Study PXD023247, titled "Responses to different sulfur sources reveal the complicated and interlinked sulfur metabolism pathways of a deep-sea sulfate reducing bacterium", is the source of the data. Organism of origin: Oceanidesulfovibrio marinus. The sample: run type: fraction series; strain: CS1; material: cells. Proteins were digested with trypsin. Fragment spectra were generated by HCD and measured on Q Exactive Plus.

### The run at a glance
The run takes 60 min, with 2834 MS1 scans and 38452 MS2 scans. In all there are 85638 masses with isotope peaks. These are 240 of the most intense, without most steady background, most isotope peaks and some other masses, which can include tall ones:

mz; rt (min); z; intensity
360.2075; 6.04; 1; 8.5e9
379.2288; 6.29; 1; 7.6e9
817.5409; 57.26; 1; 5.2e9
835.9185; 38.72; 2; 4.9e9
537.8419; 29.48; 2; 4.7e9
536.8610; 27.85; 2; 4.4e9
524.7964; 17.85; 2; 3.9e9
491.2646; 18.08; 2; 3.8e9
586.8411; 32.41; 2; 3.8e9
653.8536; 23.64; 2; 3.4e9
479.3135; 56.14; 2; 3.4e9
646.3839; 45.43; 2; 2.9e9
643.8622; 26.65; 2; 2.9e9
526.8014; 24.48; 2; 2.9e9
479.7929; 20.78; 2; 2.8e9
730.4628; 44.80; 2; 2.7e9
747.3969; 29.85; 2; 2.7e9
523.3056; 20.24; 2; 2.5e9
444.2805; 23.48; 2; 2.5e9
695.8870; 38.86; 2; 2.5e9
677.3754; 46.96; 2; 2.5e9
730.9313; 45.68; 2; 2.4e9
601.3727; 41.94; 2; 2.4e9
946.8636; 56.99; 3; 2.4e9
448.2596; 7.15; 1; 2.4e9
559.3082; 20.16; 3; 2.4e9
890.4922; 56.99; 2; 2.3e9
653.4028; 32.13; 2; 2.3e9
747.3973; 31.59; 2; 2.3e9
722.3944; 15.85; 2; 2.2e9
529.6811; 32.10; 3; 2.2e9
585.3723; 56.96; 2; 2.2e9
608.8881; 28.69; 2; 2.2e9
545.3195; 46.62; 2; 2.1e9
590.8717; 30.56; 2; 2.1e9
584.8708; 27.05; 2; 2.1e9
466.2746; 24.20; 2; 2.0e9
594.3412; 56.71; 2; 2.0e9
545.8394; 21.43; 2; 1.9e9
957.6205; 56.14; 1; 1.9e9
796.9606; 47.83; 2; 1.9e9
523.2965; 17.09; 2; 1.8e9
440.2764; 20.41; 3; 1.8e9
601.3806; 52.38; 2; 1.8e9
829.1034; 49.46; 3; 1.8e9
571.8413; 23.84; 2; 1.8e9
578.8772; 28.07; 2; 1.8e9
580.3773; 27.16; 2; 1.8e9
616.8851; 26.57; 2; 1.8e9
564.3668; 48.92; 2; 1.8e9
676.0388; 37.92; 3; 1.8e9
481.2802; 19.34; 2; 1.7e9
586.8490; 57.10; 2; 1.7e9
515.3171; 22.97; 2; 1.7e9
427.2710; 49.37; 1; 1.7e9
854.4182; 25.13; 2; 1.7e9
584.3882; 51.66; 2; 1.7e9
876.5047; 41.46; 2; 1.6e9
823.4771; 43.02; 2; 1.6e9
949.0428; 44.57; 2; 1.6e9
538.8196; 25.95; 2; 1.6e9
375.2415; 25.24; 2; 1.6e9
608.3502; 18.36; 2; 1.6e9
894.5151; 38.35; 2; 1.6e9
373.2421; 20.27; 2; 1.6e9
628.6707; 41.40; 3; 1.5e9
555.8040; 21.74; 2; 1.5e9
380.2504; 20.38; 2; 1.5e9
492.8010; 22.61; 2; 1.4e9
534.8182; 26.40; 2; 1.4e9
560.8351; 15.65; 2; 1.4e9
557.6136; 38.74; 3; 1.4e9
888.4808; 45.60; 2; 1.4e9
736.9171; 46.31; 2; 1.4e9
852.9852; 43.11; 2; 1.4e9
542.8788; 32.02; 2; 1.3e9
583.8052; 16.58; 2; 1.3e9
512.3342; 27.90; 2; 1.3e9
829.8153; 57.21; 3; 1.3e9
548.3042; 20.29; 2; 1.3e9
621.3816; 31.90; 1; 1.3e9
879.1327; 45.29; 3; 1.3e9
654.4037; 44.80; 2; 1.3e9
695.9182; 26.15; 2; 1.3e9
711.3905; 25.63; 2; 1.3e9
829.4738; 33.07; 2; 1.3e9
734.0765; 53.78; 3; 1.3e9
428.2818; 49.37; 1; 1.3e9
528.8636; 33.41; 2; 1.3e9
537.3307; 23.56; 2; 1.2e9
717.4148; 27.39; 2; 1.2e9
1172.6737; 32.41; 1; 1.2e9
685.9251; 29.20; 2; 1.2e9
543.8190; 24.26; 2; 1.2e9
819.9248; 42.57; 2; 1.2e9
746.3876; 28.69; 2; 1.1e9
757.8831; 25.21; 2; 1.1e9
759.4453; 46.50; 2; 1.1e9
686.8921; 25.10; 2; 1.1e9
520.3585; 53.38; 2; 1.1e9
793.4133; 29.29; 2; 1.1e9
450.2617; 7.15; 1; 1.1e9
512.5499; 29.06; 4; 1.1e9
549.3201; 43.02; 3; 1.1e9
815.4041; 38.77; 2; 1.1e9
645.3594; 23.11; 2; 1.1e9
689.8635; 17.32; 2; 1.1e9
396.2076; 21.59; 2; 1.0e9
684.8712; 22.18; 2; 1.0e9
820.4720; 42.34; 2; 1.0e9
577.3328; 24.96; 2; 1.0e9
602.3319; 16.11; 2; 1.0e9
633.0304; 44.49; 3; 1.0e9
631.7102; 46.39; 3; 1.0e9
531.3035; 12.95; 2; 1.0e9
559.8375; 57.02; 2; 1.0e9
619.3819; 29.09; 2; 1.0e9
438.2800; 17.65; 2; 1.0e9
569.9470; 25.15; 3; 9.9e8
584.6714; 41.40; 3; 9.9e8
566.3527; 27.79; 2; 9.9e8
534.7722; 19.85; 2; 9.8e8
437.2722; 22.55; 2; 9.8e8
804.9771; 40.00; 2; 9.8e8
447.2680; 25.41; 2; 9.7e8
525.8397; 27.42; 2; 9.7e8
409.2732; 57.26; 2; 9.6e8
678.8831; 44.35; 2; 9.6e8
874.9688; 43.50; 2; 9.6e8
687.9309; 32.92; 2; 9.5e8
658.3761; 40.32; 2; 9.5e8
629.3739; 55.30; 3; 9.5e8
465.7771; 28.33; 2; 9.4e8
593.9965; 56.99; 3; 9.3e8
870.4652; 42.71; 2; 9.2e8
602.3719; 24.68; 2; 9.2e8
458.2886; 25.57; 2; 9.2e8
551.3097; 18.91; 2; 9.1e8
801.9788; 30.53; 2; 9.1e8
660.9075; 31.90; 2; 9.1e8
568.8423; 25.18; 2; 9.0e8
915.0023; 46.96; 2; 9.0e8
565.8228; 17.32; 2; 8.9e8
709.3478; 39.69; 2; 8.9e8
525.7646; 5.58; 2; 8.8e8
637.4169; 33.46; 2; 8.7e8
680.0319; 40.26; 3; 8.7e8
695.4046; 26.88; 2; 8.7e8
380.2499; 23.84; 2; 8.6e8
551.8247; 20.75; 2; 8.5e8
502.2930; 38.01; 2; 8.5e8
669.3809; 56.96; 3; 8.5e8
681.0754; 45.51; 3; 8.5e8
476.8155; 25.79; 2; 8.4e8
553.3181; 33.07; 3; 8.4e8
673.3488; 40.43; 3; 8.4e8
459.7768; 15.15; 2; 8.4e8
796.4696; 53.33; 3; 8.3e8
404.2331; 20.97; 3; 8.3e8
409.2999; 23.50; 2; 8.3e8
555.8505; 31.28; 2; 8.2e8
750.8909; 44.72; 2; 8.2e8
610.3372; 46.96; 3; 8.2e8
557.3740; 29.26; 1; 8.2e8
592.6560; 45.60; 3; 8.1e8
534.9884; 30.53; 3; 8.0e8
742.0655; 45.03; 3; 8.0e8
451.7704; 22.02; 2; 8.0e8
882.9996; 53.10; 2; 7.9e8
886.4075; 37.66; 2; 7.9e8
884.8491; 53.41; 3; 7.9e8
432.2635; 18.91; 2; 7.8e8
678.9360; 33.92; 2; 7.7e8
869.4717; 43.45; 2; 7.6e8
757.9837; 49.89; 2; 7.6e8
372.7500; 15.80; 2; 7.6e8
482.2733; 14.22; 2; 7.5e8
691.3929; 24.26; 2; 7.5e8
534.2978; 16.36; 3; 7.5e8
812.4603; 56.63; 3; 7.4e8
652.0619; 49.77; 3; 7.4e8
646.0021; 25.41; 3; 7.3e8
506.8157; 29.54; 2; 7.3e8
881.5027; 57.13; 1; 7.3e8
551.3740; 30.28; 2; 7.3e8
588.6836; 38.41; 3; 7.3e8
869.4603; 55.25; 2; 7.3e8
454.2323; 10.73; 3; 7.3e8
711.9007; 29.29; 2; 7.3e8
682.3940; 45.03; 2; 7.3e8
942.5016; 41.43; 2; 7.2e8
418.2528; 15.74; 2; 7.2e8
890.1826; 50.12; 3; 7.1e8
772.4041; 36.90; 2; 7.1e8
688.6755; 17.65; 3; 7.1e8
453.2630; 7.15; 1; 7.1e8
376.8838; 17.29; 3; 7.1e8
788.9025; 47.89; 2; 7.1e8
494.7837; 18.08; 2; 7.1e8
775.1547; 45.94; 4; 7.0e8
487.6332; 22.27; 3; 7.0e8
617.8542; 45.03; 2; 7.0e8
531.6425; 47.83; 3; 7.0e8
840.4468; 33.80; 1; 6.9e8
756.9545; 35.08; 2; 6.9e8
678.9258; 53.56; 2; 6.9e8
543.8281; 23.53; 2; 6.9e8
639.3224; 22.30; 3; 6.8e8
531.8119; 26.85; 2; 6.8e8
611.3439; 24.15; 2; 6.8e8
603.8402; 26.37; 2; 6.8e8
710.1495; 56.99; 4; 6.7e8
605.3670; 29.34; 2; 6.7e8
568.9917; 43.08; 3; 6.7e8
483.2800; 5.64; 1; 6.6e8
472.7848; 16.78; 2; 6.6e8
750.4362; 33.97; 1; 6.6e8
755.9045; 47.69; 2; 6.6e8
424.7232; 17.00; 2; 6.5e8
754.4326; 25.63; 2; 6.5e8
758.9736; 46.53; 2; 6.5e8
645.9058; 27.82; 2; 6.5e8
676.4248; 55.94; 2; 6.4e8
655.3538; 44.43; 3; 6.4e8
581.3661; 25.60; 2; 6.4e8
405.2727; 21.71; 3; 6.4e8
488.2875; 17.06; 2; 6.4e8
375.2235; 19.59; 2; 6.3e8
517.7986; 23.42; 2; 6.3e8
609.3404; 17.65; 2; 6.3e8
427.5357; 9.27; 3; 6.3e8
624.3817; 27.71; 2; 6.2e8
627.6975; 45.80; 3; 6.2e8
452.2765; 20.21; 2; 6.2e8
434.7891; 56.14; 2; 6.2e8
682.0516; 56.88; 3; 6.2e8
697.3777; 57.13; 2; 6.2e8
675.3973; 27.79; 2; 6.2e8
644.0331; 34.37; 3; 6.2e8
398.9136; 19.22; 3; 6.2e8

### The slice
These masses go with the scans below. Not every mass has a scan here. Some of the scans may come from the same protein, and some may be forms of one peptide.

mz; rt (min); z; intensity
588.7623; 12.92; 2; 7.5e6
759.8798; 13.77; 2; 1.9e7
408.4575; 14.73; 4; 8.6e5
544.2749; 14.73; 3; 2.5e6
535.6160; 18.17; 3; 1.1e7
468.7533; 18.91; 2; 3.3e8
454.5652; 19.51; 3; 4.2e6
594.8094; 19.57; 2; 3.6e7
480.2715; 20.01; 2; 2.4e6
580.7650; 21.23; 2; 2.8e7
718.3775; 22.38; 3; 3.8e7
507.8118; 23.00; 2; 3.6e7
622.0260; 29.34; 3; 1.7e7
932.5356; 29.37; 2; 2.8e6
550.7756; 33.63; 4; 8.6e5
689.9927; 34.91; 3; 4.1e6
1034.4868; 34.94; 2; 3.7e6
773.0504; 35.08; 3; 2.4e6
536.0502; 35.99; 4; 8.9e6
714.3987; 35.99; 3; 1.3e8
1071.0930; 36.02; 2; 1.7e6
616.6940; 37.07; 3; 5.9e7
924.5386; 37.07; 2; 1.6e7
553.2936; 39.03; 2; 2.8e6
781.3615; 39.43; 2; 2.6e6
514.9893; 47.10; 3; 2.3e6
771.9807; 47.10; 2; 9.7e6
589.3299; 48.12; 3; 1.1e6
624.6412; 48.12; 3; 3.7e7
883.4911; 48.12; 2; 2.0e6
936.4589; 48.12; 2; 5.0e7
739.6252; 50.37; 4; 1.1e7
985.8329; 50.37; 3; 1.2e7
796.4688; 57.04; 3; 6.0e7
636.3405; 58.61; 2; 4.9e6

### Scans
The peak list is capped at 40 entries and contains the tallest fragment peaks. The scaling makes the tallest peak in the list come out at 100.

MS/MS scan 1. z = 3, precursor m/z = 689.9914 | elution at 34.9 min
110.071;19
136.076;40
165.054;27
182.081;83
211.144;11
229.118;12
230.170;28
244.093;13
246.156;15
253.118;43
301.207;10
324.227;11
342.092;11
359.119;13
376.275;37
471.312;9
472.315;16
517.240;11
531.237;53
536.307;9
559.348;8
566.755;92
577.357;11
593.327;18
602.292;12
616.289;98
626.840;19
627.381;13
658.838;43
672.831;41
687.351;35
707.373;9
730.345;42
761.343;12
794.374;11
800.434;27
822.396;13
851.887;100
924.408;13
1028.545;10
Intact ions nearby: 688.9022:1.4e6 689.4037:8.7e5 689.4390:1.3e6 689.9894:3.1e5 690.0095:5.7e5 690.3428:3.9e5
Best match: [TMT6plex]-ANC[Carbamidomethyl]GEYHAVIDQDLAY (confidence 0.99)
Labelled peaks: 851.887 is b13 2+; 616.289 is b9 2+; 566.755 is b8 2+; 182.081 is y1; 531.237 is b7 2+; 253.118 is y2; 730.345 is b11 2+; 672.831 is b10 2+; 136.076 is immonium Y; 230.170 is tag ion; 110.071 is immonium H; 359.119 is internal-DQD; 924.408 is b6; 244.093 is internal-DQ; 761.343 is b5; 229.118 is internal-ID; 794.374 is b12 2+; 301.207 is b1

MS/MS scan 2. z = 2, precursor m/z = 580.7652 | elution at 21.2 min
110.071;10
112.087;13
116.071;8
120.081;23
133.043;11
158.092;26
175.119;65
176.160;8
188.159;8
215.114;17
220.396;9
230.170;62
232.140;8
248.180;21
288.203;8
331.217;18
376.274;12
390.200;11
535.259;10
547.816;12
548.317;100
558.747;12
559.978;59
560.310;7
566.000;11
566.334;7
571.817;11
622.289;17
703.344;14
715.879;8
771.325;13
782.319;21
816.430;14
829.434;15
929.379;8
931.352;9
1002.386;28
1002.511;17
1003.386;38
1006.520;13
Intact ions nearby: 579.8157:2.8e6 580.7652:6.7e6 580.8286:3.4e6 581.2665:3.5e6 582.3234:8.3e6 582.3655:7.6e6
Best match: [TMT6plex]-C[Carbamidomethyl]TMC[Carbamidomethyl]FGR (confidence 0.99)
Labelled peaks: 175.119 is y1; 230.170 is tag ion; 158.092 is y1-NH3; 120.081 is immonium F; 782.319 is b4; 622.289 is b3; 215.114 is y2-NH3; 771.325 is y6; 112.087 is immonium R-NH3; 390.200 is b1; 133.043 is immonium C(cam); 232.140 is y2; 929.379 is b5

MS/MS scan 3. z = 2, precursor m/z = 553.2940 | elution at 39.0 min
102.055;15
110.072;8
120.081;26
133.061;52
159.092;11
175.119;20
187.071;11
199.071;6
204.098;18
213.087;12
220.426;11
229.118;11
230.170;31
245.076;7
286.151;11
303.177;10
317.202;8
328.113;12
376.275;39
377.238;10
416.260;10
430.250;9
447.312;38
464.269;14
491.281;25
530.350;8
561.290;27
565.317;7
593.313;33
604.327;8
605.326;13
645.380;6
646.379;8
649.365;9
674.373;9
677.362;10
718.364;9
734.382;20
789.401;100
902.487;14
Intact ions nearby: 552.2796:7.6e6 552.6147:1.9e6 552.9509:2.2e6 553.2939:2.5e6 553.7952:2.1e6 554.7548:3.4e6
Best match: [TMT6plex]-EAMLDLAN (confidence 0.99)
Labelled peaks: 789.401 is b5; 133.061 is y1; 230.170 is tag ion; 561.290 is b3; 204.098 is y2; 102.055 is immonium E; 902.487 is b6; 187.071 is y2-NH3; 430.250 is b2; 674.373 is b4; 646.379 is a4

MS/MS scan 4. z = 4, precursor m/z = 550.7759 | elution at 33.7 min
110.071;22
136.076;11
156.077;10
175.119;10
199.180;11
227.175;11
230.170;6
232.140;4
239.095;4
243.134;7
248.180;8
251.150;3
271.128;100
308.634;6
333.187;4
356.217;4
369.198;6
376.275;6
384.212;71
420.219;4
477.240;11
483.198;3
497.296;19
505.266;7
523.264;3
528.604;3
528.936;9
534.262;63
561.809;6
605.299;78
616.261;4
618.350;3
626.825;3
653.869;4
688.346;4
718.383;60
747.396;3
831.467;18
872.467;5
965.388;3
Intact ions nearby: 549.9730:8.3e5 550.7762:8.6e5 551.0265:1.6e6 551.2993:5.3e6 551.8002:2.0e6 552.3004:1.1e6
Best match: [TMT6plex]-ADNASLAHLLAYDSC[Carbamidomethyl]HGR (confidence 0.99)
Labelled peaks: 110.071 is immonium H; 136.076 is immonium Y; 175.119 is y1; 505.266 is b8 2+; 561.809 is b9 2+; 230.170 is tag ion; 308.634 is y5 2+; 369.198 is y3; 872.467 is b7; 653.869 is b11 2+; 688.346 is b5; 616.261 is y5; 232.140 is y2; 618.350 is b10 2+; 965.388 is y8; 483.198 is y8 2+

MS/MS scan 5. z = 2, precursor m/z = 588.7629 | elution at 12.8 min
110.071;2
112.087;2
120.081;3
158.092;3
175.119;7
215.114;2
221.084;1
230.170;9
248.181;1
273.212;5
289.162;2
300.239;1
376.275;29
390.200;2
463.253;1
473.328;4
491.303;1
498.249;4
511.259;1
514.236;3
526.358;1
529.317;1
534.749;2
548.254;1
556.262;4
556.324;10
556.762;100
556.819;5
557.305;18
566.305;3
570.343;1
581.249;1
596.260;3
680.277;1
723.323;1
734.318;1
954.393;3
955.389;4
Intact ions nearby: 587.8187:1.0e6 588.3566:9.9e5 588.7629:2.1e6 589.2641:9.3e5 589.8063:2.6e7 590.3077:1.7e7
Best match: [TMT6plex]-C[Carbamidomethyl]TM[Oxidation]C[Carbamidomethyl]FGR (confidence 0.90)
Labelled peaks: 556.762 is parent-CH4SO 2+; 230.170 is tag ion; 175.119 is y1; 158.092 is y1-NH3; 120.081 is immonium F; 390.200 is b1; 112.087 is immonium R-NH3; 215.114 is y2-NH3; 734.318 is b4-CH4SO; 723.323 is y6-CH4SO; 463.253 is a2

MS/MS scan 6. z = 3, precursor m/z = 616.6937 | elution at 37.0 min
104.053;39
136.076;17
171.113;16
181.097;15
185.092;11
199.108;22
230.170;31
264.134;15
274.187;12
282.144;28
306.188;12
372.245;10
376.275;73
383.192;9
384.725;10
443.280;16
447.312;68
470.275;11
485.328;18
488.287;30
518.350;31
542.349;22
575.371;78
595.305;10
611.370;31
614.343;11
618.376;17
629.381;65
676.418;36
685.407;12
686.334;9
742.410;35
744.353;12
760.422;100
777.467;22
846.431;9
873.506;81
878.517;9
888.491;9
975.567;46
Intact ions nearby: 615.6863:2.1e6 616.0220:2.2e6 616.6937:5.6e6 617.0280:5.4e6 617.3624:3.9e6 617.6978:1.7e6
Best match: [TMT6plex]-AAAVSMIPTTTGAAK[TMT6plex] (confidence 0.99)
Labelled peaks: 760.422 is b6; 873.506 is b7; 575.371 is y4; 376.275 is y1; 447.312 is y2; 629.381 is b5; 975.567 is y8; 104.053 is immonium M; 676.418 is y5; 742.410 is b6-H2O; 518.350 is y3; 611.370 is b5-H2O; 230.170 is tag ion; 488.287 is y8 2+; 777.467 is y6; 542.349 is b4; 199.108 is internal-PT; 171.113 is internal-AV; 443.280 is b3; 181.097 is internal-PT-H2O; 372.245 is b2; 878.517 is y7

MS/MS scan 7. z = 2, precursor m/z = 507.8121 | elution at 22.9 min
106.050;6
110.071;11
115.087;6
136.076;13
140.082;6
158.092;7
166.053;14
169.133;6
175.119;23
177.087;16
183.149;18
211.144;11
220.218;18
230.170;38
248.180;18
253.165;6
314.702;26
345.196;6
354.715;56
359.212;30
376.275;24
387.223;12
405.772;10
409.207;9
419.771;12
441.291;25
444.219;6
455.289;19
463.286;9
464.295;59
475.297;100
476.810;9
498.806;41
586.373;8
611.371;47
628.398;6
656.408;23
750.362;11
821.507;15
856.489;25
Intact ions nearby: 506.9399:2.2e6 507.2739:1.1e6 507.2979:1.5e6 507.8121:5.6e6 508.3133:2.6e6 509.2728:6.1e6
Best match: no confident match

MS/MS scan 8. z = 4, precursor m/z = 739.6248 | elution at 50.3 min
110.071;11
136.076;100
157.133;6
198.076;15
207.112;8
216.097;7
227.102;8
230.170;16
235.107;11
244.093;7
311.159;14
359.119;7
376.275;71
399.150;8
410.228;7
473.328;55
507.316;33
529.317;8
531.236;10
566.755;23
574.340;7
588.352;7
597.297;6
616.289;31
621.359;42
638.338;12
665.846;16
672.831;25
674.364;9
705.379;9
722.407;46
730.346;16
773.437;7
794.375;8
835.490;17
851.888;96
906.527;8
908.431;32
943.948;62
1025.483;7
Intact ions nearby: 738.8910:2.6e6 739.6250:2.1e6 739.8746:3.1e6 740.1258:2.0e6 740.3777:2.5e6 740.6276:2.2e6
Against scan 1, this peptide measures about 887.52 Da heavier. The peaks in common include scan 1's b7 2+, b8 2+, b9 2+, b10 2+, b11 2+, b12 2+ and b13 2+.
Best match: [TMT6plex]-ANC[Carbamidomethyl]GEYHAVIDQDLAYALTNMK[TMT6plex] (confidence 0.99)
Labelled peaks: 136.076 is immonium Y; 851.888 is b13 2+; 376.275 is y1; 943.948 is b15 2+; 722.407 is y4; 621.359 is y3; 507.316 is y2; 908.431 is b14 2+; 616.289 is b9 2+; 672.831 is b10 2+; 566.755 is b8 2+; 835.490 is y5; 730.346 is b11 2+; 230.170 is tag ion; 110.071 is immonium H; 235.107 is internal-AY; 531.236 is b7 2+; 705.379 is y4-NH3; 906.527 is y6; 794.375 is b12 2+; 207.112 is internal-AY-CO; 1025.483 is b16 2+; 359.119 is internal-DQD; 216.097 is internal-TN; 244.093 is internal-DQ

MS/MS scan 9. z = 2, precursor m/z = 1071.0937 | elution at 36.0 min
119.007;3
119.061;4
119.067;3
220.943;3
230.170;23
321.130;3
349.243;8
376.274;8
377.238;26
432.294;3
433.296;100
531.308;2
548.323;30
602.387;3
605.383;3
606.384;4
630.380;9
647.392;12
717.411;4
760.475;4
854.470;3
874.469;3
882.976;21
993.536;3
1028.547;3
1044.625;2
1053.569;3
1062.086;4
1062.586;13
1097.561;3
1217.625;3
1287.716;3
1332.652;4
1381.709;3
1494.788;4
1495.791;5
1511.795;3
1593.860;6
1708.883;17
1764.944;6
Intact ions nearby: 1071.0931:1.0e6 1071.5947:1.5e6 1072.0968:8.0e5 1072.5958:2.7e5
Best match: [TMT6plex]-FPGVSHNENGLIVN[Deamidated]GK[TMT6plex] (confidence 0.99)
Labelled peaks: 433.296 is y2; 548.323 is y3; 377.238 is b1; 230.170 is tag ion; 882.976 is y15 2+; 1708.883 is b14; 1062.586 is parent-NH3 2+; 647.392 is y4; 630.380 is b4; 349.243 is a1; 376.274 is y1; 1593.860 is b13; 1764.944 is y15; 1495.791 is b12 isotope; 760.475 is y5; 1494.788 is b12; 717.411 is b5; 1062.086 is parent-H2O 2+; 1381.709 is b11; 1287.716 is y10; 854.470 is b6; 1097.561 is b8; 1511.795 is y12; 602.387 is a4; 1044.625 is y8; 531.308 is b3

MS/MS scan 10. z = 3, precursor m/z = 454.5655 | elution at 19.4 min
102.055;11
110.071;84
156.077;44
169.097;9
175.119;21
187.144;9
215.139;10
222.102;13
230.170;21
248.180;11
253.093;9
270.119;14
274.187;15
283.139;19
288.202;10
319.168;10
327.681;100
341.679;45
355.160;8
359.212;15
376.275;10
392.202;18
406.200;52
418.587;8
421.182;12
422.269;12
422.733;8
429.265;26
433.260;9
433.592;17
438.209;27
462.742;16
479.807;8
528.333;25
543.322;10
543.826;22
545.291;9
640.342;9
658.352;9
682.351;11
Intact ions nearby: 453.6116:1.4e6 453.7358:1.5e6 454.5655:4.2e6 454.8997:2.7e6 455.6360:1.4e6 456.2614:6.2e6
Best match: [TMT6plex]-EWHELPANH (confidence 0.99)
Labelled peaks: 110.071 is immonium H; 406.200 is b4 2+; 341.679 is b3 2+; 156.077 is y1; 438.209 is y4; 230.170 is tag ion; 283.139 is internal-PAN; 462.742 is b5 2+; 359.212 is b1; 270.119 is y2; 421.182 is y4-NH3; 682.351 is b3; 102.055 is immonium E; 545.291 is b2; 253.093 is y2-NH3; 169.097 is internal-PA

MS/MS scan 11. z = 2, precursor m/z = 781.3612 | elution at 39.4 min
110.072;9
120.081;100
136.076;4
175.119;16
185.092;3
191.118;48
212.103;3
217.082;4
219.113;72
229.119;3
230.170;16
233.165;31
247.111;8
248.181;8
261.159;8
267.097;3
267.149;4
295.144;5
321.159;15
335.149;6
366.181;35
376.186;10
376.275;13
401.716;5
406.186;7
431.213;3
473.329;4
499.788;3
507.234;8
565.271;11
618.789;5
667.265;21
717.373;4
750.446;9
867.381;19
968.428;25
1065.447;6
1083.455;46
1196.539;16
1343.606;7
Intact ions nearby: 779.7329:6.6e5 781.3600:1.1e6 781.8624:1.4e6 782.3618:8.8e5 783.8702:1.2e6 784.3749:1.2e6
Best match: AFFIDTSLC[Carbamidomethyl]TAC[Carbamidomethyl]R (confidence 0.99)
Labelled peaks: 120.081 is immonium F; 219.113 is b2; 191.118 is a2; 1083.455 is y9; 366.181 is b3; 233.165 is internal-FI-CO; 968.428 is y8; 667.265 is y5; 867.381 is y7; 1196.539 is y10; 175.119 is y1; 376.186 is internal-FID; 507.234 is y4; 261.159 is internal-FI; 1343.606 is y11; 406.186 is y3; 335.149 is y2; 1065.447 is y9-H2O; 295.144 is internal-FF; 267.149 is internal-FF-CO; 217.082 is internal-DT; 229.119 is internal-ID

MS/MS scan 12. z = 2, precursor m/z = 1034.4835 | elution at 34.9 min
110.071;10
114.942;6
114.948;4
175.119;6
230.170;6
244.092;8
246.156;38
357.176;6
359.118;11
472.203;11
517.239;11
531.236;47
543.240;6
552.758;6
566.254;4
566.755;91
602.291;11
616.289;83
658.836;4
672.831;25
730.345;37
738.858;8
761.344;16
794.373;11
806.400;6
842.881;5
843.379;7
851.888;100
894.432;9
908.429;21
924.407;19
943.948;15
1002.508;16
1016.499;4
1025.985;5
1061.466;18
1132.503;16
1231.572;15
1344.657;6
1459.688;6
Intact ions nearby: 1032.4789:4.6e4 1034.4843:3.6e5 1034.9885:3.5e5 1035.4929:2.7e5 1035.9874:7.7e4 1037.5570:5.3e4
Same neutral mass as scan 1, in a different charge state and at about the same time. The peaks in common include scan 1's b5, b6, b8 2+, b9 2+, b10 2+, b11 2+, b12 2+ and b13 2+.
Best match: [TMT6plex]-ANC[Carbamidomethyl]GEYHAVIDQDLAY (confidence 0.99)
Labelled peaks: 851.888 is b13 2+; 566.755 is b8 2+; 616.289 is b9 2+; 730.345 is b11 2+; 672.831 is b10 2+; 908.429 is b14 2+; 924.407 is b6; 1061.466 is b7; 1132.503 is b8; 761.344 is b5; 1231.572 is b9; 943.948 is b15 2+; 794.373 is b12 2+; 359.118 is internal-DQD; 472.203 is internal-IDQD; 110.071 is immonium H; 244.092 is internal-DQ; 843.379 is b13-NH3 2+; 230.170 is tag ion; 357.176 is internal-IDQ; 1459.688 is b11; 1344.657 is b10; 842.881 is b13-H2O 2+

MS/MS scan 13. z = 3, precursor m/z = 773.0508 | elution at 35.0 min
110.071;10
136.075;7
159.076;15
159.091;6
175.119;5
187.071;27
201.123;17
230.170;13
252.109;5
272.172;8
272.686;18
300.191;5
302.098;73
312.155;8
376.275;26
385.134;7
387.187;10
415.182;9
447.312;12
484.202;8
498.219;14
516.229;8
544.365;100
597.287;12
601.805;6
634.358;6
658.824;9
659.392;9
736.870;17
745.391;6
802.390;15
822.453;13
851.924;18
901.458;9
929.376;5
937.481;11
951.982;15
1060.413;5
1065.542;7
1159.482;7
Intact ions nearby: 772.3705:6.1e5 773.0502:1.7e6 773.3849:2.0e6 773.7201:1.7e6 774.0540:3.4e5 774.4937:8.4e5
Best match: DADITVVMGVNHQDYDPAK[TMT6plex] (confidence 0.99)
Labelled peaks: 544.365 is y3; 302.098 is b3; 187.071 is b2; 376.275 is y1; 851.924 is y13 2+; 272.686 is y3 2+; 201.123 is internal-TV; 736.870 is y11 2+; 802.390 is y12 2+; 951.982 is y15 2+; 159.076 is a2; 498.219 is b5-H2O; 230.170 is tag ion; 822.453 is y5; 597.287 is b6-H2O; 447.312 is y2; 937.481 is y6; 110.071 is immonium H; 387.187 is a4; 659.392 is y4; 901.458 is y14 2+; 415.182 is b4; 658.824 is y9 2+; 516.229 is b5; 1065.542 is y7; 136.075 is immonium Y; 601.805 is y8 2+; 252.109 is internal-NH; 300.191 is internal-TVV

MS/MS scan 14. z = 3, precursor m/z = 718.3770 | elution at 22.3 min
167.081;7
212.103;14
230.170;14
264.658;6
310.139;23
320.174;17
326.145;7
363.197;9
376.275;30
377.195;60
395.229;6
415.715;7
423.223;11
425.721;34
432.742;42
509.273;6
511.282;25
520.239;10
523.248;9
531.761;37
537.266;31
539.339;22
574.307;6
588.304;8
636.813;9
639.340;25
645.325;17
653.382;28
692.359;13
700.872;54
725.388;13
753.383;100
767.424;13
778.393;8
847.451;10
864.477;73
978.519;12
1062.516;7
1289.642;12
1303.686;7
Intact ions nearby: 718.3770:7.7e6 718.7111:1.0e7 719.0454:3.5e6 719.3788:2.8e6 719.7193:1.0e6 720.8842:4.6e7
Best match: [TMT6plex]-GSHQNPPDLNPNNYK[TMT6plex] (confidence 0.99)
Labelled peaks: 753.383 is b5; 864.477 is y5; 377.195 is b5 2+; 700.872 is y10 2+; 432.742 is y5 2+; 531.761 is b8 2+; 425.721 is b6 2+; 537.266 is internal-PPDLN; 376.275 is y1; 653.382 is y3; 639.340 is b4; 511.282 is b3; 310.139 is internal-PPD; 539.339 is y2; 320.174 is b4 2+; 645.325 is b10 2+; 212.103 is internal-NP; 230.170 is tag ion; 767.424 is y4; 725.388 is a5; 692.359 is y10-NH3 2+; 1289.642 is b10; 978.519 is y6; 423.223 is internal-PPDL; 847.451 is y5-NH3; 523.248 is b8-NH3 2+; 636.813 is b10-NH3 2+; 588.304 is b9 2+; 1303.686 is y9; 326.145 is internal-NPN; 1062.516 is b8

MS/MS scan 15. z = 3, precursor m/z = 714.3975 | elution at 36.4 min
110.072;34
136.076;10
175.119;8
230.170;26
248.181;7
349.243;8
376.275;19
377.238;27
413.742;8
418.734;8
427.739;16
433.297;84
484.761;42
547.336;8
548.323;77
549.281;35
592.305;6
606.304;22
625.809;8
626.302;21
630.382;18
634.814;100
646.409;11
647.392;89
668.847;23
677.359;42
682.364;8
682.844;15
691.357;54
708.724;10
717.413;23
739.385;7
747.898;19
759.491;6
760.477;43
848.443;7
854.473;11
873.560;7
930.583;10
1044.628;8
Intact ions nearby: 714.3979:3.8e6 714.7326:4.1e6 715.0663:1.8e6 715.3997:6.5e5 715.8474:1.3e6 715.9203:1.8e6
The same neutral mass as scan 9, in a different charge state and at about the same time. Recurring here: scan 9's b5, b6, y1, y2, y3, y4, y5 and y8.
Best match: [TMT6plex]-FPGVSHNENGLIVN[Deamidated]GK[TMT6plex] (confidence 0.99)
Labelled peaks: 634.814 is b10 2+; 647.392 is y4; 433.297 is y2; 548.323 is y3; 691.357 is b11 2+; 760.477 is y5; 484.761 is b7 2+; 549.281 is b8 2+; 110.072 is immonium H; 377.238 is b1; 230.170 is tag ion; 717.413 is b5; 606.304 is b9 2+; 626.302 is b10-NH3 2+; 376.275 is y1; 747.898 is b12 2+; 630.382 is b4; 427.739 is b6 2+; 682.844 is b11-NH3 2+; 854.473 is b6; 708.724 is parent-NH3 3+; 930.583 is y7; 1044.628 is y8; 418.734 is b6-H2O 2+; 625.809 is b10-H2O 2+; 349.243 is a1; 873.560 is y6; 739.385 is b12-NH3 2+

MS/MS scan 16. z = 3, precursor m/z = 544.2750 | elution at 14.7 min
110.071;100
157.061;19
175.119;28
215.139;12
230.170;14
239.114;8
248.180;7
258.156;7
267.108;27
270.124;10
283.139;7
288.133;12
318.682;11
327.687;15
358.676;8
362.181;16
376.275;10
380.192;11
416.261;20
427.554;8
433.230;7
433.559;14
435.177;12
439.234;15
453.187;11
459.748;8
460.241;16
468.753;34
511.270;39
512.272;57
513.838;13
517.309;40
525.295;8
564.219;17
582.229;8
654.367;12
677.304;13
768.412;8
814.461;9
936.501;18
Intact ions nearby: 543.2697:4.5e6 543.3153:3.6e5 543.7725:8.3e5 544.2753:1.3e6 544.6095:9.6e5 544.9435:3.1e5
Best match: EWHELPANHTLQR (confidence 0.99)
Labelled peaks: 110.071 is immonium H; 517.309 is y4; 468.753 is y8 2+; 175.119 is y1; 267.108 is internal-HE; 416.261 is y3; 936.501 is y8; 564.219 is b4-H2O; 460.241 is y8-NH3 2+; 362.181 is internal-HEL-H2O; 439.234 is y11 3+; 327.687 is y5 2+; 677.304 is b5-H2O; 288.133 is a2; 215.139 is internal-TL; 654.367 is y5; 435.177 is b3-H2O; 453.187 is b3; 318.682 is y5-H2O 2+; 380.192 is internal-HEL; 239.114 is internal-HT; 582.229 is b4; 768.412 is y6; 525.295 is y9 2+; 459.748 is y8-H2O 2+; 283.139 is internal-PAN

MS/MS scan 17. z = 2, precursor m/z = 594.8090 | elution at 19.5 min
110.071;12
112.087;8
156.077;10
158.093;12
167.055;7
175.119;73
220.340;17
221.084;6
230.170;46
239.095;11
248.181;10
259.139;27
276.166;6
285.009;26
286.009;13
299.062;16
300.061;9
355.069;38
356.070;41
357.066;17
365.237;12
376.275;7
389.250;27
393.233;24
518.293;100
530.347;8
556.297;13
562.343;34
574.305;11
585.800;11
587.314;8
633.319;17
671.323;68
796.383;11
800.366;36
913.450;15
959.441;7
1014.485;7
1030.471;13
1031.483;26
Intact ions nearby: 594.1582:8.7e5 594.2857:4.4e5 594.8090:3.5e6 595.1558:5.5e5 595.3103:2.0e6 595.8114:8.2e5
Best match: [TMT6plex]-YYN[Deamidated]EITR (confidence 0.99)
Labelled peaks: 518.293 is y4; 175.119 is y1; 671.323 is b3; 230.170 is tag ion; 800.366 is b4; 389.250 is y3; 259.139 is y2-NH3; 393.233 is b1; 633.319 is y5; 913.450 is b5; 556.297 is b2; 158.093 is y1-NH3; 365.237 is a1; 796.383 is y6; 585.800 is parent-H2O 2+; 112.087 is immonium R-NH3; 276.166 is y2

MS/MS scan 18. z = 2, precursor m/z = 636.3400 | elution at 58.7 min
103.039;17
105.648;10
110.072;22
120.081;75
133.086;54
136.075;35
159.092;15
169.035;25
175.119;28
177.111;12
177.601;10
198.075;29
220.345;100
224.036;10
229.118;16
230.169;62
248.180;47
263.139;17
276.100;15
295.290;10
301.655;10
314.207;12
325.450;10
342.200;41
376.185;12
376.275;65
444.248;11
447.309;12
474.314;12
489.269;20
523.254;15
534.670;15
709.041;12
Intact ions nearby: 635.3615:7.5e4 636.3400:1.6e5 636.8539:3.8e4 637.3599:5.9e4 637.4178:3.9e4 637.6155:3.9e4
Best match: no confident match

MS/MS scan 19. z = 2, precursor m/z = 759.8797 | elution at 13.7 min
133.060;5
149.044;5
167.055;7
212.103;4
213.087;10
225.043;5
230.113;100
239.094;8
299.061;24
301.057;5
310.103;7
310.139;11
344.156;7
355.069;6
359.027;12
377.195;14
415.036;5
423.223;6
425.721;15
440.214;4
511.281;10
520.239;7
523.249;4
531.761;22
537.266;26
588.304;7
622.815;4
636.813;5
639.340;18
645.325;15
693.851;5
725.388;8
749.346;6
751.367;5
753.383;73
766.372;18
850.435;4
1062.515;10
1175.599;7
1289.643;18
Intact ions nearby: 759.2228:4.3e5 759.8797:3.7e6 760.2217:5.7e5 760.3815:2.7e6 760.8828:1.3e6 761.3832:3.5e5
Against scan 14, this peptide measures about 634.36 Da lighter. Recurring here: scan 14's b4, b5, b6 2+, b8, b8 2+, b9 2+, b10 and b10 2+. Shifted by that mass: scan 14's y4 to 133.060 (y1 here), y5 to 230.113 (y2 here), y6 to 344.156 (y3 here).
Best match: [TMT6plex]-GSHQNPPDLNPN (confidence 0.99)
Labelled peaks: 230.113 is y2; 753.383 is b5; 537.266 is internal-PPDLN; 531.761 is b8 2+; 639.340 is b4; 766.372 is y7; 1289.643 is b10; 645.325 is b10 2+; 425.721 is b6 2+; 310.139 is internal-PPD; 511.281 is b3; 1062.515 is b8; 213.087 is y2-NH3; 725.388 is a5; 588.304 is b9 2+; 344.156 is y3; 1175.599 is b9; 423.223 is internal-PPDL; 749.346 is y7-NH3; 636.813 is b10-NH3 2+; 693.851 is b11 2+; 133.060 is y1; 751.367 is parent-NH3 2+; 523.249 is b8-NH3 2+; 212.103 is y2-H2O; 850.435 is b6; 440.214 is y4-NH3

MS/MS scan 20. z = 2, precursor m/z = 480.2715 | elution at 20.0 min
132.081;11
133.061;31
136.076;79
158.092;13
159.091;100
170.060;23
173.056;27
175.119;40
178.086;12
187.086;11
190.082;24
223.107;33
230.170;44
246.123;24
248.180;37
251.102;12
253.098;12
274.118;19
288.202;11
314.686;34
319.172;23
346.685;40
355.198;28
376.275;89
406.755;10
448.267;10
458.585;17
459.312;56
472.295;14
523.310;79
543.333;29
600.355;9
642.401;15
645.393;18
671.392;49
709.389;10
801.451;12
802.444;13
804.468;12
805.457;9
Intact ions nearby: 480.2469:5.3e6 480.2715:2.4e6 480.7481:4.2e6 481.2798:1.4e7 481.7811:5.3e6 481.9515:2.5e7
Best match: [TMT6plex]-EIAQVGN (confidence 0.98)
Labelled peaks: 671.392 is b4; 230.170 is tag ion; 133.061 is y1; 543.333 is b3; 173.056 is y2-NH3; 190.082 is y2; 472.295 is b2

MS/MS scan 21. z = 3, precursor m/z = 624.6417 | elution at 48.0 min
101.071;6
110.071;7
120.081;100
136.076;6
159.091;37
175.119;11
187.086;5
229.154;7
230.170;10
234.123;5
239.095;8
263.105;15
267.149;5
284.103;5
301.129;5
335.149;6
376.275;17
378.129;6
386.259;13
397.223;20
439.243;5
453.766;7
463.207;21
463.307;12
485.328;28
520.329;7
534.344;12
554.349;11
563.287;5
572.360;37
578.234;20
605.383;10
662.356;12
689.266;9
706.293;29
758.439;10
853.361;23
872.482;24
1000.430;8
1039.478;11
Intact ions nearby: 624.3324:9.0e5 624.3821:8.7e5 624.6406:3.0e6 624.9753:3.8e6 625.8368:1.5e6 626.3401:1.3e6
Best match: [TMT6plex]-GVVSWNFFQDQC[Carbamidomethyl]R (confidence 0.99)
Labelled peaks: 120.081 is immonium F; 572.360 is b4; 159.091 is immonium W; 706.293 is y5; 485.328 is b3; 872.482 is b6; 853.361 is y6; 463.207 is y3; 578.234 is y4; 386.259 is b2; 554.349 is b4-H2O; 175.119 is y1; 230.170 is tag ion; 758.439 is b5; 689.266 is y5-NH3; 1000.430 is y7; 101.071 is immonium Q; 335.149 is y2; 301.129 is internal-WN

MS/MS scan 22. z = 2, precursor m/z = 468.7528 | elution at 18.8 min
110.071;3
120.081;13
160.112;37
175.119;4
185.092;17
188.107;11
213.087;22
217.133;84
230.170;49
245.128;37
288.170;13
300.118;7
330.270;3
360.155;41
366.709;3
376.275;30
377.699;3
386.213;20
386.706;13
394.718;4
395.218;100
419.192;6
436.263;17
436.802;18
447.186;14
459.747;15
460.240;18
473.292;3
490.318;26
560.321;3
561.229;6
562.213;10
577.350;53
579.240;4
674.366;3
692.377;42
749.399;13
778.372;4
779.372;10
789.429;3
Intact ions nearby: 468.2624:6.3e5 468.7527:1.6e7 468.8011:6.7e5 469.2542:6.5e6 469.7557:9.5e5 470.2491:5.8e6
Best match: no reliable match

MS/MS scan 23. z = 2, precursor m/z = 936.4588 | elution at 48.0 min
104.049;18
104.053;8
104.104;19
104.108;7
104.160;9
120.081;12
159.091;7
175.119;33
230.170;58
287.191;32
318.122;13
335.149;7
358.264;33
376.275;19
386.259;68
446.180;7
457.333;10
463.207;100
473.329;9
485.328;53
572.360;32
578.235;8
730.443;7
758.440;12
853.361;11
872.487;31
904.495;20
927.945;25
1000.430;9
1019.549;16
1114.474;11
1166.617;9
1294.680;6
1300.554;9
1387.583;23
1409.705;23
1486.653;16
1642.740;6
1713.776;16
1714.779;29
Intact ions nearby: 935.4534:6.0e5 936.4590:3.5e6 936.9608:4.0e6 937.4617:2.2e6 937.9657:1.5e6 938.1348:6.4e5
The same neutral mass as scan 21, in a different charge state and at about the same time. Recurring here: that scan's b5, b6, y1, y2, y3, y4, y6 and y7.
Best match: [TMT6plex]-GVVSWNFFQDQC[Carbamidomethyl]R (confidence 0.99)
Labelled peaks: 463.207 is y3; 386.259 is b2; 230.170 is tag ion; 485.328 is b3; 358.264 is a2; 175.119 is y1; 572.360 is b4; 287.191 is b1; 872.487 is b6; 927.945 is parent-NH3 2+; 1387.583 is y10; 1409.705 is b10; 1486.653 is y11; 1019.549 is b7; 318.122 is y2-NH3; 758.440 is b5; 120.081 is immonium F; 1114.474 is y8; 853.361 is y6; 457.333 is a3; 1300.554 is y9; 1166.617 is b8; 1000.430 is y7; 578.235 is y4; 335.149 is y2; 730.443 is a5; 446.180 is y3-NH3; 159.091 is immonium W; 1294.680 is b9

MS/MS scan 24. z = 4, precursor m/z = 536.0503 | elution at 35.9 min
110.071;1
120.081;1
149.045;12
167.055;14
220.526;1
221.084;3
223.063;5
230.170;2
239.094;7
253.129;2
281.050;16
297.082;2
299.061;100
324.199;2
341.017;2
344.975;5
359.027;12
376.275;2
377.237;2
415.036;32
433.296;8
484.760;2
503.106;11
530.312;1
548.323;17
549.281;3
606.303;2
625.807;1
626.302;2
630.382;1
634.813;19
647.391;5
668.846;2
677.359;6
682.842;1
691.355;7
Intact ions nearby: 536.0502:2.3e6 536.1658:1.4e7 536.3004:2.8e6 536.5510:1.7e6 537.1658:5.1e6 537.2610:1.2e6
The same neutral mass as scan 9, in a different charge state and at about the same time. Shared peaks include that scan's b1, b4, y1, y2, y3 and y4.
Best match: [TMT6plex]-FPGVSHNENGLIVN[Deamidated]GK[TMT6plex] (confidence 0.99)
Labelled peaks: 634.813 is b10 2+; 548.323 is y3; 433.296 is y2; 691.355 is b11 2+; 647.391 is y4; 549.281 is b8 2+; 376.275 is y1; 606.303 is b9 2+; 626.302 is b10-NH3 2+; 230.170 is tag ion; 324.199 is y4 2+; 377.237 is b1; 484.760 is b7 2+; 630.382 is b4; 120.081 is immonium F; 682.842 is b11-NH3 2+; 110.071 is immonium H; 625.807 is b10-H2O 2+; 530.312 is y3-H2O

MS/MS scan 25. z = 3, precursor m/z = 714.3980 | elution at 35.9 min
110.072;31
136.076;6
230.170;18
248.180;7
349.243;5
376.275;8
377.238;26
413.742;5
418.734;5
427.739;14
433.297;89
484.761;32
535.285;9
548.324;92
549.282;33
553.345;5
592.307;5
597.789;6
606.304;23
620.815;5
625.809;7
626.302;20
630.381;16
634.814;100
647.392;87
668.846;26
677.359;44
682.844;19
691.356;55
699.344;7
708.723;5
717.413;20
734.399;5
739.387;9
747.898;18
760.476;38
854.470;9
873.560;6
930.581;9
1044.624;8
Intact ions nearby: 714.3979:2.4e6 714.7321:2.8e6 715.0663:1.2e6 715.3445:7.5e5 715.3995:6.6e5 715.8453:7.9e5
Same neutral mass as scan 24, at another charge and at about the same time. Shared peaks include that scan's b8 2+, b9 2+, b10 2+, b11 2+, y1, y2, y3 and y4.
Best match: [TMT6plex]-FPGVSHNENGLIVN[Deamidated]GK[TMT6plex] (confidence 0.99)
Labelled peaks: 634.814 is b10 2+; 548.324 is y3; 433.297 is y2; 647.392 is y4; 691.356 is b11 2+; 760.476 is y5; 549.282 is b8 2+; 484.761 is b7 2+; 110.072 is immonium H; 377.238 is b1; 606.304 is b9 2+; 626.302 is b10-NH3 2+; 717.413 is b5; 682.844 is b11-NH3 2+; 230.170 is tag ion; 747.898 is b12 2+; 630.381 is b4; 427.739 is b6 2+; 739.387 is b12-NH3 2+; 854.470 is b6; 930.581 is y7; 376.275 is y1; 1044.624 is y8; 625.809 is b10-H2O 2+; 873.560 is y6; 597.789 is b9-NH3 2+; 708.723 is parent-NH3 3+; 349.243 is a1; 418.734 is b6-H2O 2+

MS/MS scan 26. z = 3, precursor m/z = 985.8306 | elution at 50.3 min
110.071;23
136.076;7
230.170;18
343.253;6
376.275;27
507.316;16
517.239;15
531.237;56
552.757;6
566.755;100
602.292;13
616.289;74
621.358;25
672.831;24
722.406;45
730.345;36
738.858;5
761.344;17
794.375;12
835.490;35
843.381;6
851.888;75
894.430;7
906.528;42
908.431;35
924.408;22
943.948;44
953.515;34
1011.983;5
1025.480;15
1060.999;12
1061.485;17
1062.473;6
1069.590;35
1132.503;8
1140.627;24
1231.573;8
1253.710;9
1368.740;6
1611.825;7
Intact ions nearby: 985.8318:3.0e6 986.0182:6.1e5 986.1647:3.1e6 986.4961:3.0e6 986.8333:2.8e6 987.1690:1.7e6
Same neutral mass as scan 8, at another charge and at about the same time. The peaks in common include scan 8's b15 2+, b16 2+, y1, y2, y3, y4, y5 and y6.
Best match: [TMT6plex]-ANC[Carbamidomethyl]GEYHAVIDQDLAYALTNMK[TMT6plex] (confidence 0.99)
Labelled peaks: 566.755 is b8 2+; 851.888 is b13 2+; 616.289 is b9 2+; 531.237 is b7 2+; 722.406 is y4; 943.948 is b15 2+; 906.528 is y6; 730.345 is b11 2+; 908.431 is b14 2+; 1069.590 is y7; 835.490 is y5; 376.275 is y1; 621.358 is y3; 672.831 is b10 2+; 1140.627 is y8; 110.071 is immonium H; 924.408 is b6; 230.170 is tag ion; 761.344 is b5; 507.316 is y2; 1025.480 is b16 2+; 794.375 is b12 2+; 1060.999 is b17 2+; 1253.710 is y9; 1132.503 is b8; 1231.573 is b9; 1611.825 is y12; 136.076 is immonium Y; 1368.740 is y10; 843.381 is b13-NH3 2+

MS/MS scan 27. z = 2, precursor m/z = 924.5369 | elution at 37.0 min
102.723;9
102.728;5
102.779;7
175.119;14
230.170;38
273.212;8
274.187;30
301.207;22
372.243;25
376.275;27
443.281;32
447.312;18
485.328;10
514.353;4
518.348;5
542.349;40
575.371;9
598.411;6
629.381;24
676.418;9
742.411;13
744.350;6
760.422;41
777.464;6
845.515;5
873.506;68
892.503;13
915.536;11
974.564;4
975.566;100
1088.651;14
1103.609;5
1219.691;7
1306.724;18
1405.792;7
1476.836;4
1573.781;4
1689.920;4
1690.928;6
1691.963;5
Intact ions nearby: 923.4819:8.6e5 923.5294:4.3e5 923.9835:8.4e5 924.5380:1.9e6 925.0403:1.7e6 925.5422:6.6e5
The same neutral mass as scan 6, at another charge and at about the same time. Recurring here: that scan's b7, y1, y2, y3, y4, y5, y6 and y8.
Best match: [TMT6plex]-AAAVSMIPTTTGAAK[TMT6plex] (confidence 0.99)
Labelled peaks: 975.566 is y8; 873.506 is b7; 760.422 is b6; 542.349 is b4; 230.170 is tag ion; 443.281 is b3; 376.275 is y1; 372.243 is b2; 629.381 is b5; 301.207 is b1; 447.312 is y2; 1306.724 is y11; 1088.651 is y9; 742.411 is b6-H2O; 915.536 is parent-H2O 2+; 575.371 is y4; 676.418 is y5; 273.212 is a1; 1405.792 is y12; 1219.691 is y10; 777.464 is y6; 845.515 is a7; 518.348 is y3; 514.353 is a4; 1476.836 is y13

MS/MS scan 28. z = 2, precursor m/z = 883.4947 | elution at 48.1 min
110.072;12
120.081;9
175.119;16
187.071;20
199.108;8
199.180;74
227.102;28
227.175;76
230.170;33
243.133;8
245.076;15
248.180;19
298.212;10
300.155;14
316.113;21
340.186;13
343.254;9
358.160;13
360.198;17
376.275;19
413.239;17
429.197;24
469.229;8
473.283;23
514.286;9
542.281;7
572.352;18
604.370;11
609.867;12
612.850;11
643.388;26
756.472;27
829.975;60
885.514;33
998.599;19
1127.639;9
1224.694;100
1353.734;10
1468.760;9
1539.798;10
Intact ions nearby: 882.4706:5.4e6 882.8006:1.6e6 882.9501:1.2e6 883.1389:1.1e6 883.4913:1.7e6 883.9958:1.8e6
Best match: LLADEPEIELAVINAR (confidence 0.90)
Labelled peaks: 1224.694 is y11; 227.175 is b2; 199.180 is a2; 885.514 is y8; 227.102 is internal-EP; 756.472 is y7; 643.388 is y6; 429.197 is internal-LADE; 473.283 is y4; 316.113 is internal-ADE; 187.071 is internal-AD; 998.599 is y9; 572.352 is y5; 413.239 is b4; 360.198 is y3; 175.119 is y1; 245.076 is internal-DE; 300.155 is internal-LAD; 340.186 is internal-PEI; 612.850 is y11 2+; 1539.798 is y14; 298.212 is b3; 1353.734 is y12; 1127.639 is y10; 1468.760 is y13; 514.286 is a5; 243.133 is internal-EI; 199.108 is internal-EP-CO; 469.229 is internal-EPEI; 542.281 is b5

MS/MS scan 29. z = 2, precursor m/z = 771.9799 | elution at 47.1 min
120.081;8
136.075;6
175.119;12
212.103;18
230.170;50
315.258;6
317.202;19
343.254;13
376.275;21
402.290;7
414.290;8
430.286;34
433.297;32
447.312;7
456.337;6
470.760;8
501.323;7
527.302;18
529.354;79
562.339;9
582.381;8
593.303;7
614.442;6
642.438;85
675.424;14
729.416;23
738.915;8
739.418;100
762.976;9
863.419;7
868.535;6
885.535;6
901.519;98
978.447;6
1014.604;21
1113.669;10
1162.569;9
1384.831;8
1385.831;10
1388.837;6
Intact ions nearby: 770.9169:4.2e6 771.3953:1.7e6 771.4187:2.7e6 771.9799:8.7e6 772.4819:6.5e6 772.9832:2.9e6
Best match: [TMT6plex]-SLVIPELEGK[TMT6plex] (confidence 0.99)
Labelled peaks: 901.519 is y6; 642.438 is b4; 529.354 is b3; 230.170 is tag ion; 430.286 is b2; 433.297 is y2; 376.275 is y1; 1014.604 is y7; 317.202 is b1; 675.424 is y4; 1113.669 is y8; 762.976 is parent-H2O 2+; 562.339 is y3; 402.290 is a2; 614.442 is a4; 868.535 is b6

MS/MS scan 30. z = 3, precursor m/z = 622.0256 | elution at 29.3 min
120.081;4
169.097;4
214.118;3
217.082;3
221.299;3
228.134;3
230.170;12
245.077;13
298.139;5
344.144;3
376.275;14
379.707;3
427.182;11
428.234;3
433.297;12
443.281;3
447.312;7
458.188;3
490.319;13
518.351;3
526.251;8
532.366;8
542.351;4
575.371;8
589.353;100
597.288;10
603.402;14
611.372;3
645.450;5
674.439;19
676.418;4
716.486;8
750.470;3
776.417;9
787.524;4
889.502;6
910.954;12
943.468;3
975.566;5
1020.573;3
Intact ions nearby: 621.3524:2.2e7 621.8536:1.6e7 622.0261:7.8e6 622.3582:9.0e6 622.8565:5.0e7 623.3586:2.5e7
Relative to scan 6, this peptide measures about 16.00 Da heavier. The peaks in common include scan 6's b3, b4, y1, y2, y3, y4, y5 and y8. Shifted by that mass: scan 6's b6 to 776.417, b7 to 889.502.
Best match: [TMT6plex]-AAAVSM[Oxidation]IPTTTGAAK[TMT6plex] (confidence 0.99)
Labelled peaks: 376.275 is y1; 230.170 is tag ion; 776.417 is b6; 575.371 is y4; 447.312 is y2; 889.502 is b7; 975.566 is y8; 542.351 is b4; 676.418 is y5; 518.351 is y3; 611.372 is b5-H2O; 443.281 is b3

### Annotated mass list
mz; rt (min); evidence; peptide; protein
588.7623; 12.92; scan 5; [TMT6plex]-C[Carbamidomethyl]TM[Oxidation]C[Carbamidomethyl]FGR; Formate dehydrogenase (A0A6P1ZEJ8)
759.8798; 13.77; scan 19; [TMT6plex]-GSHQNPPDLNPN; Formate dehydrogenase (A0A6P1ZEJ8)
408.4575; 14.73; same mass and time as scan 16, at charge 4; EWHELPANHTLQR; Formate dehydrogenase (A0A6P1ZEJ8)
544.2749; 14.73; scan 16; EWHELPANHTLQR; Formate dehydrogenase (A0A6P1ZEJ8)
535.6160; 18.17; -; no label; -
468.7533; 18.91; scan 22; no label; -
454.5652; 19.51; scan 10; [TMT6plex]-EWHELPANH; Formate dehydrogenase (A0A6P1ZEJ8)
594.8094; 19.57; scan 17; [TMT6plex]-YYN[Deamidated]EITR; Uncharacterized protein (A0A6P1ZJE1)
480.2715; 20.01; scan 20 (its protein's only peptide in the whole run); [TMT6plex]-EIAQVGN; Polyprenyl synthetase family protein (A0A6P1ZGX3) (rests on one peptide)
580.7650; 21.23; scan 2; [TMT6plex]-C[Carbamidomethyl]TMC[Carbamidomethyl]FGR; Formate dehydrogenase (A0A6P1ZEJ8)
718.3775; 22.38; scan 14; [TMT6plex]-GSHQNPPDLNPNNYK[TMT6plex]; Formate dehydrogenase (A0A6P1ZEJ8)
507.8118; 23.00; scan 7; no label; -
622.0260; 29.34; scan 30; [TMT6plex]-AAAVSM[Oxidation]IPTTTGAAK[TMT6plex]; gap
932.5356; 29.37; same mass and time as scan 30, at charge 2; [TMT6plex]-AAAVSM[Oxidation]IPTTTGAAK[TMT6plex]; gap
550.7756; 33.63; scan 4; [TMT6plex]-ADNASLAHLLAYDSC[Carbamidomethyl]HGR; gap
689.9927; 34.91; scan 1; [TMT6plex]-ANC[Carbamidomethyl]GEYHAVIDQDLAY; Uncharacterized protein (A0A6P1ZJE1)
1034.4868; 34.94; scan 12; [TMT6plex]-ANC[Carbamidomethyl]GEYHAVIDQDLAY; Uncharacterized protein (A0A6P1ZJE1)
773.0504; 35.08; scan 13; DADITVVMGVNHQDYDPAK[TMT6plex]; gap
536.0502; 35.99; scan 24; [TMT6plex]-FPGVSHNENGLIVN[Deamidated]GK[TMT6plex]; gap
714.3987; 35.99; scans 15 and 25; [TMT6plex]-FPGVSHNENGLIVN[Deamidated]GK[TMT6plex]; gap
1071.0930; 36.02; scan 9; [TMT6plex]-FPGVSHNENGLIVN[Deamidated]GK[TMT6plex]; gap
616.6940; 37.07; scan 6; [TMT6plex]-AAAVSMIPTTTGAAK[TMT6plex]; gap
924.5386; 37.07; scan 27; [TMT6plex]-AAAVSMIPTTTGAAK[TMT6plex]; gap
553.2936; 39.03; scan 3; [TMT6plex]-EAMLDLAN; Formate dehydrogenase (A0A6P1ZEJ8)
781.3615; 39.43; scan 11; AFFIDTSLC[Carbamidomethyl]TAC[Carbamidomethyl]R; Formate dehydrogenase (A0A6P1ZEJ8)
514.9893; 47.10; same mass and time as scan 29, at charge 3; [TMT6plex]-SLVIPELEGK[TMT6plex]; gap
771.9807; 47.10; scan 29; [TMT6plex]-SLVIPELEGK[TMT6plex]; gap
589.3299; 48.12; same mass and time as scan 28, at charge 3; LLADEPEIELAVINAR; gap
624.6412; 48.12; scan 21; [TMT6plex]-GVVSWNFFQDQC[Carbamidomethyl]R; Formate dehydrogenase (A0A6P1ZEJ8)
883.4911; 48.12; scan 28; LLADEPEIELAVINAR; gap
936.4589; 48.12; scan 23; [TMT6plex]-GVVSWNFFQDQC[Carbamidomethyl]R; Formate dehydrogenase (A0A6P1ZEJ8)
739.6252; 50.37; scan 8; [TMT6plex]-ANC[Carbamidomethyl]GEYHAVIDQDLAYALTNMK[TMT6plex]; Uncharacterized protein (A0A6P1ZJE1)
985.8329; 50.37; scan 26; [TMT6plex]-ANC[Carbamidomethyl]GEYHAVIDQDLAYALTNMK[TMT6plex]; Uncharacterized protein (A0A6P1ZJE1)
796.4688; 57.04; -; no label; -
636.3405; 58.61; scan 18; no label; -

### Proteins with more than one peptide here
- Scans 1, 8, 12, 17 and 26: 3 peptides of Uncharacterized protein (DQK91_03085, A0A6P1ZJE1). These scans cover residues 101-122 and 128-134 of its 159 residues.
- Scans 2, 3, 5, 10, 11, 14, 16, 19, 21 and 23: 8 peptides of Formate dehydrogenase (DQK91_15335, A0A6P1ZEJ8). These scans cover residues 4-16, 24-51, 63-75, 141-147 and 171-178 of its 244 residues.
- Scans 4, 6, 9, 13, 15, 24, 25, 27, 28, 29 and 30: 6 peptides of Glyceraldehyde-3-phosphate dehydrogenase (gap, A0A6P1ZHM0). These scans cover residues 20-69, 123-141, 198-212 and 215-224 of its 332 residues.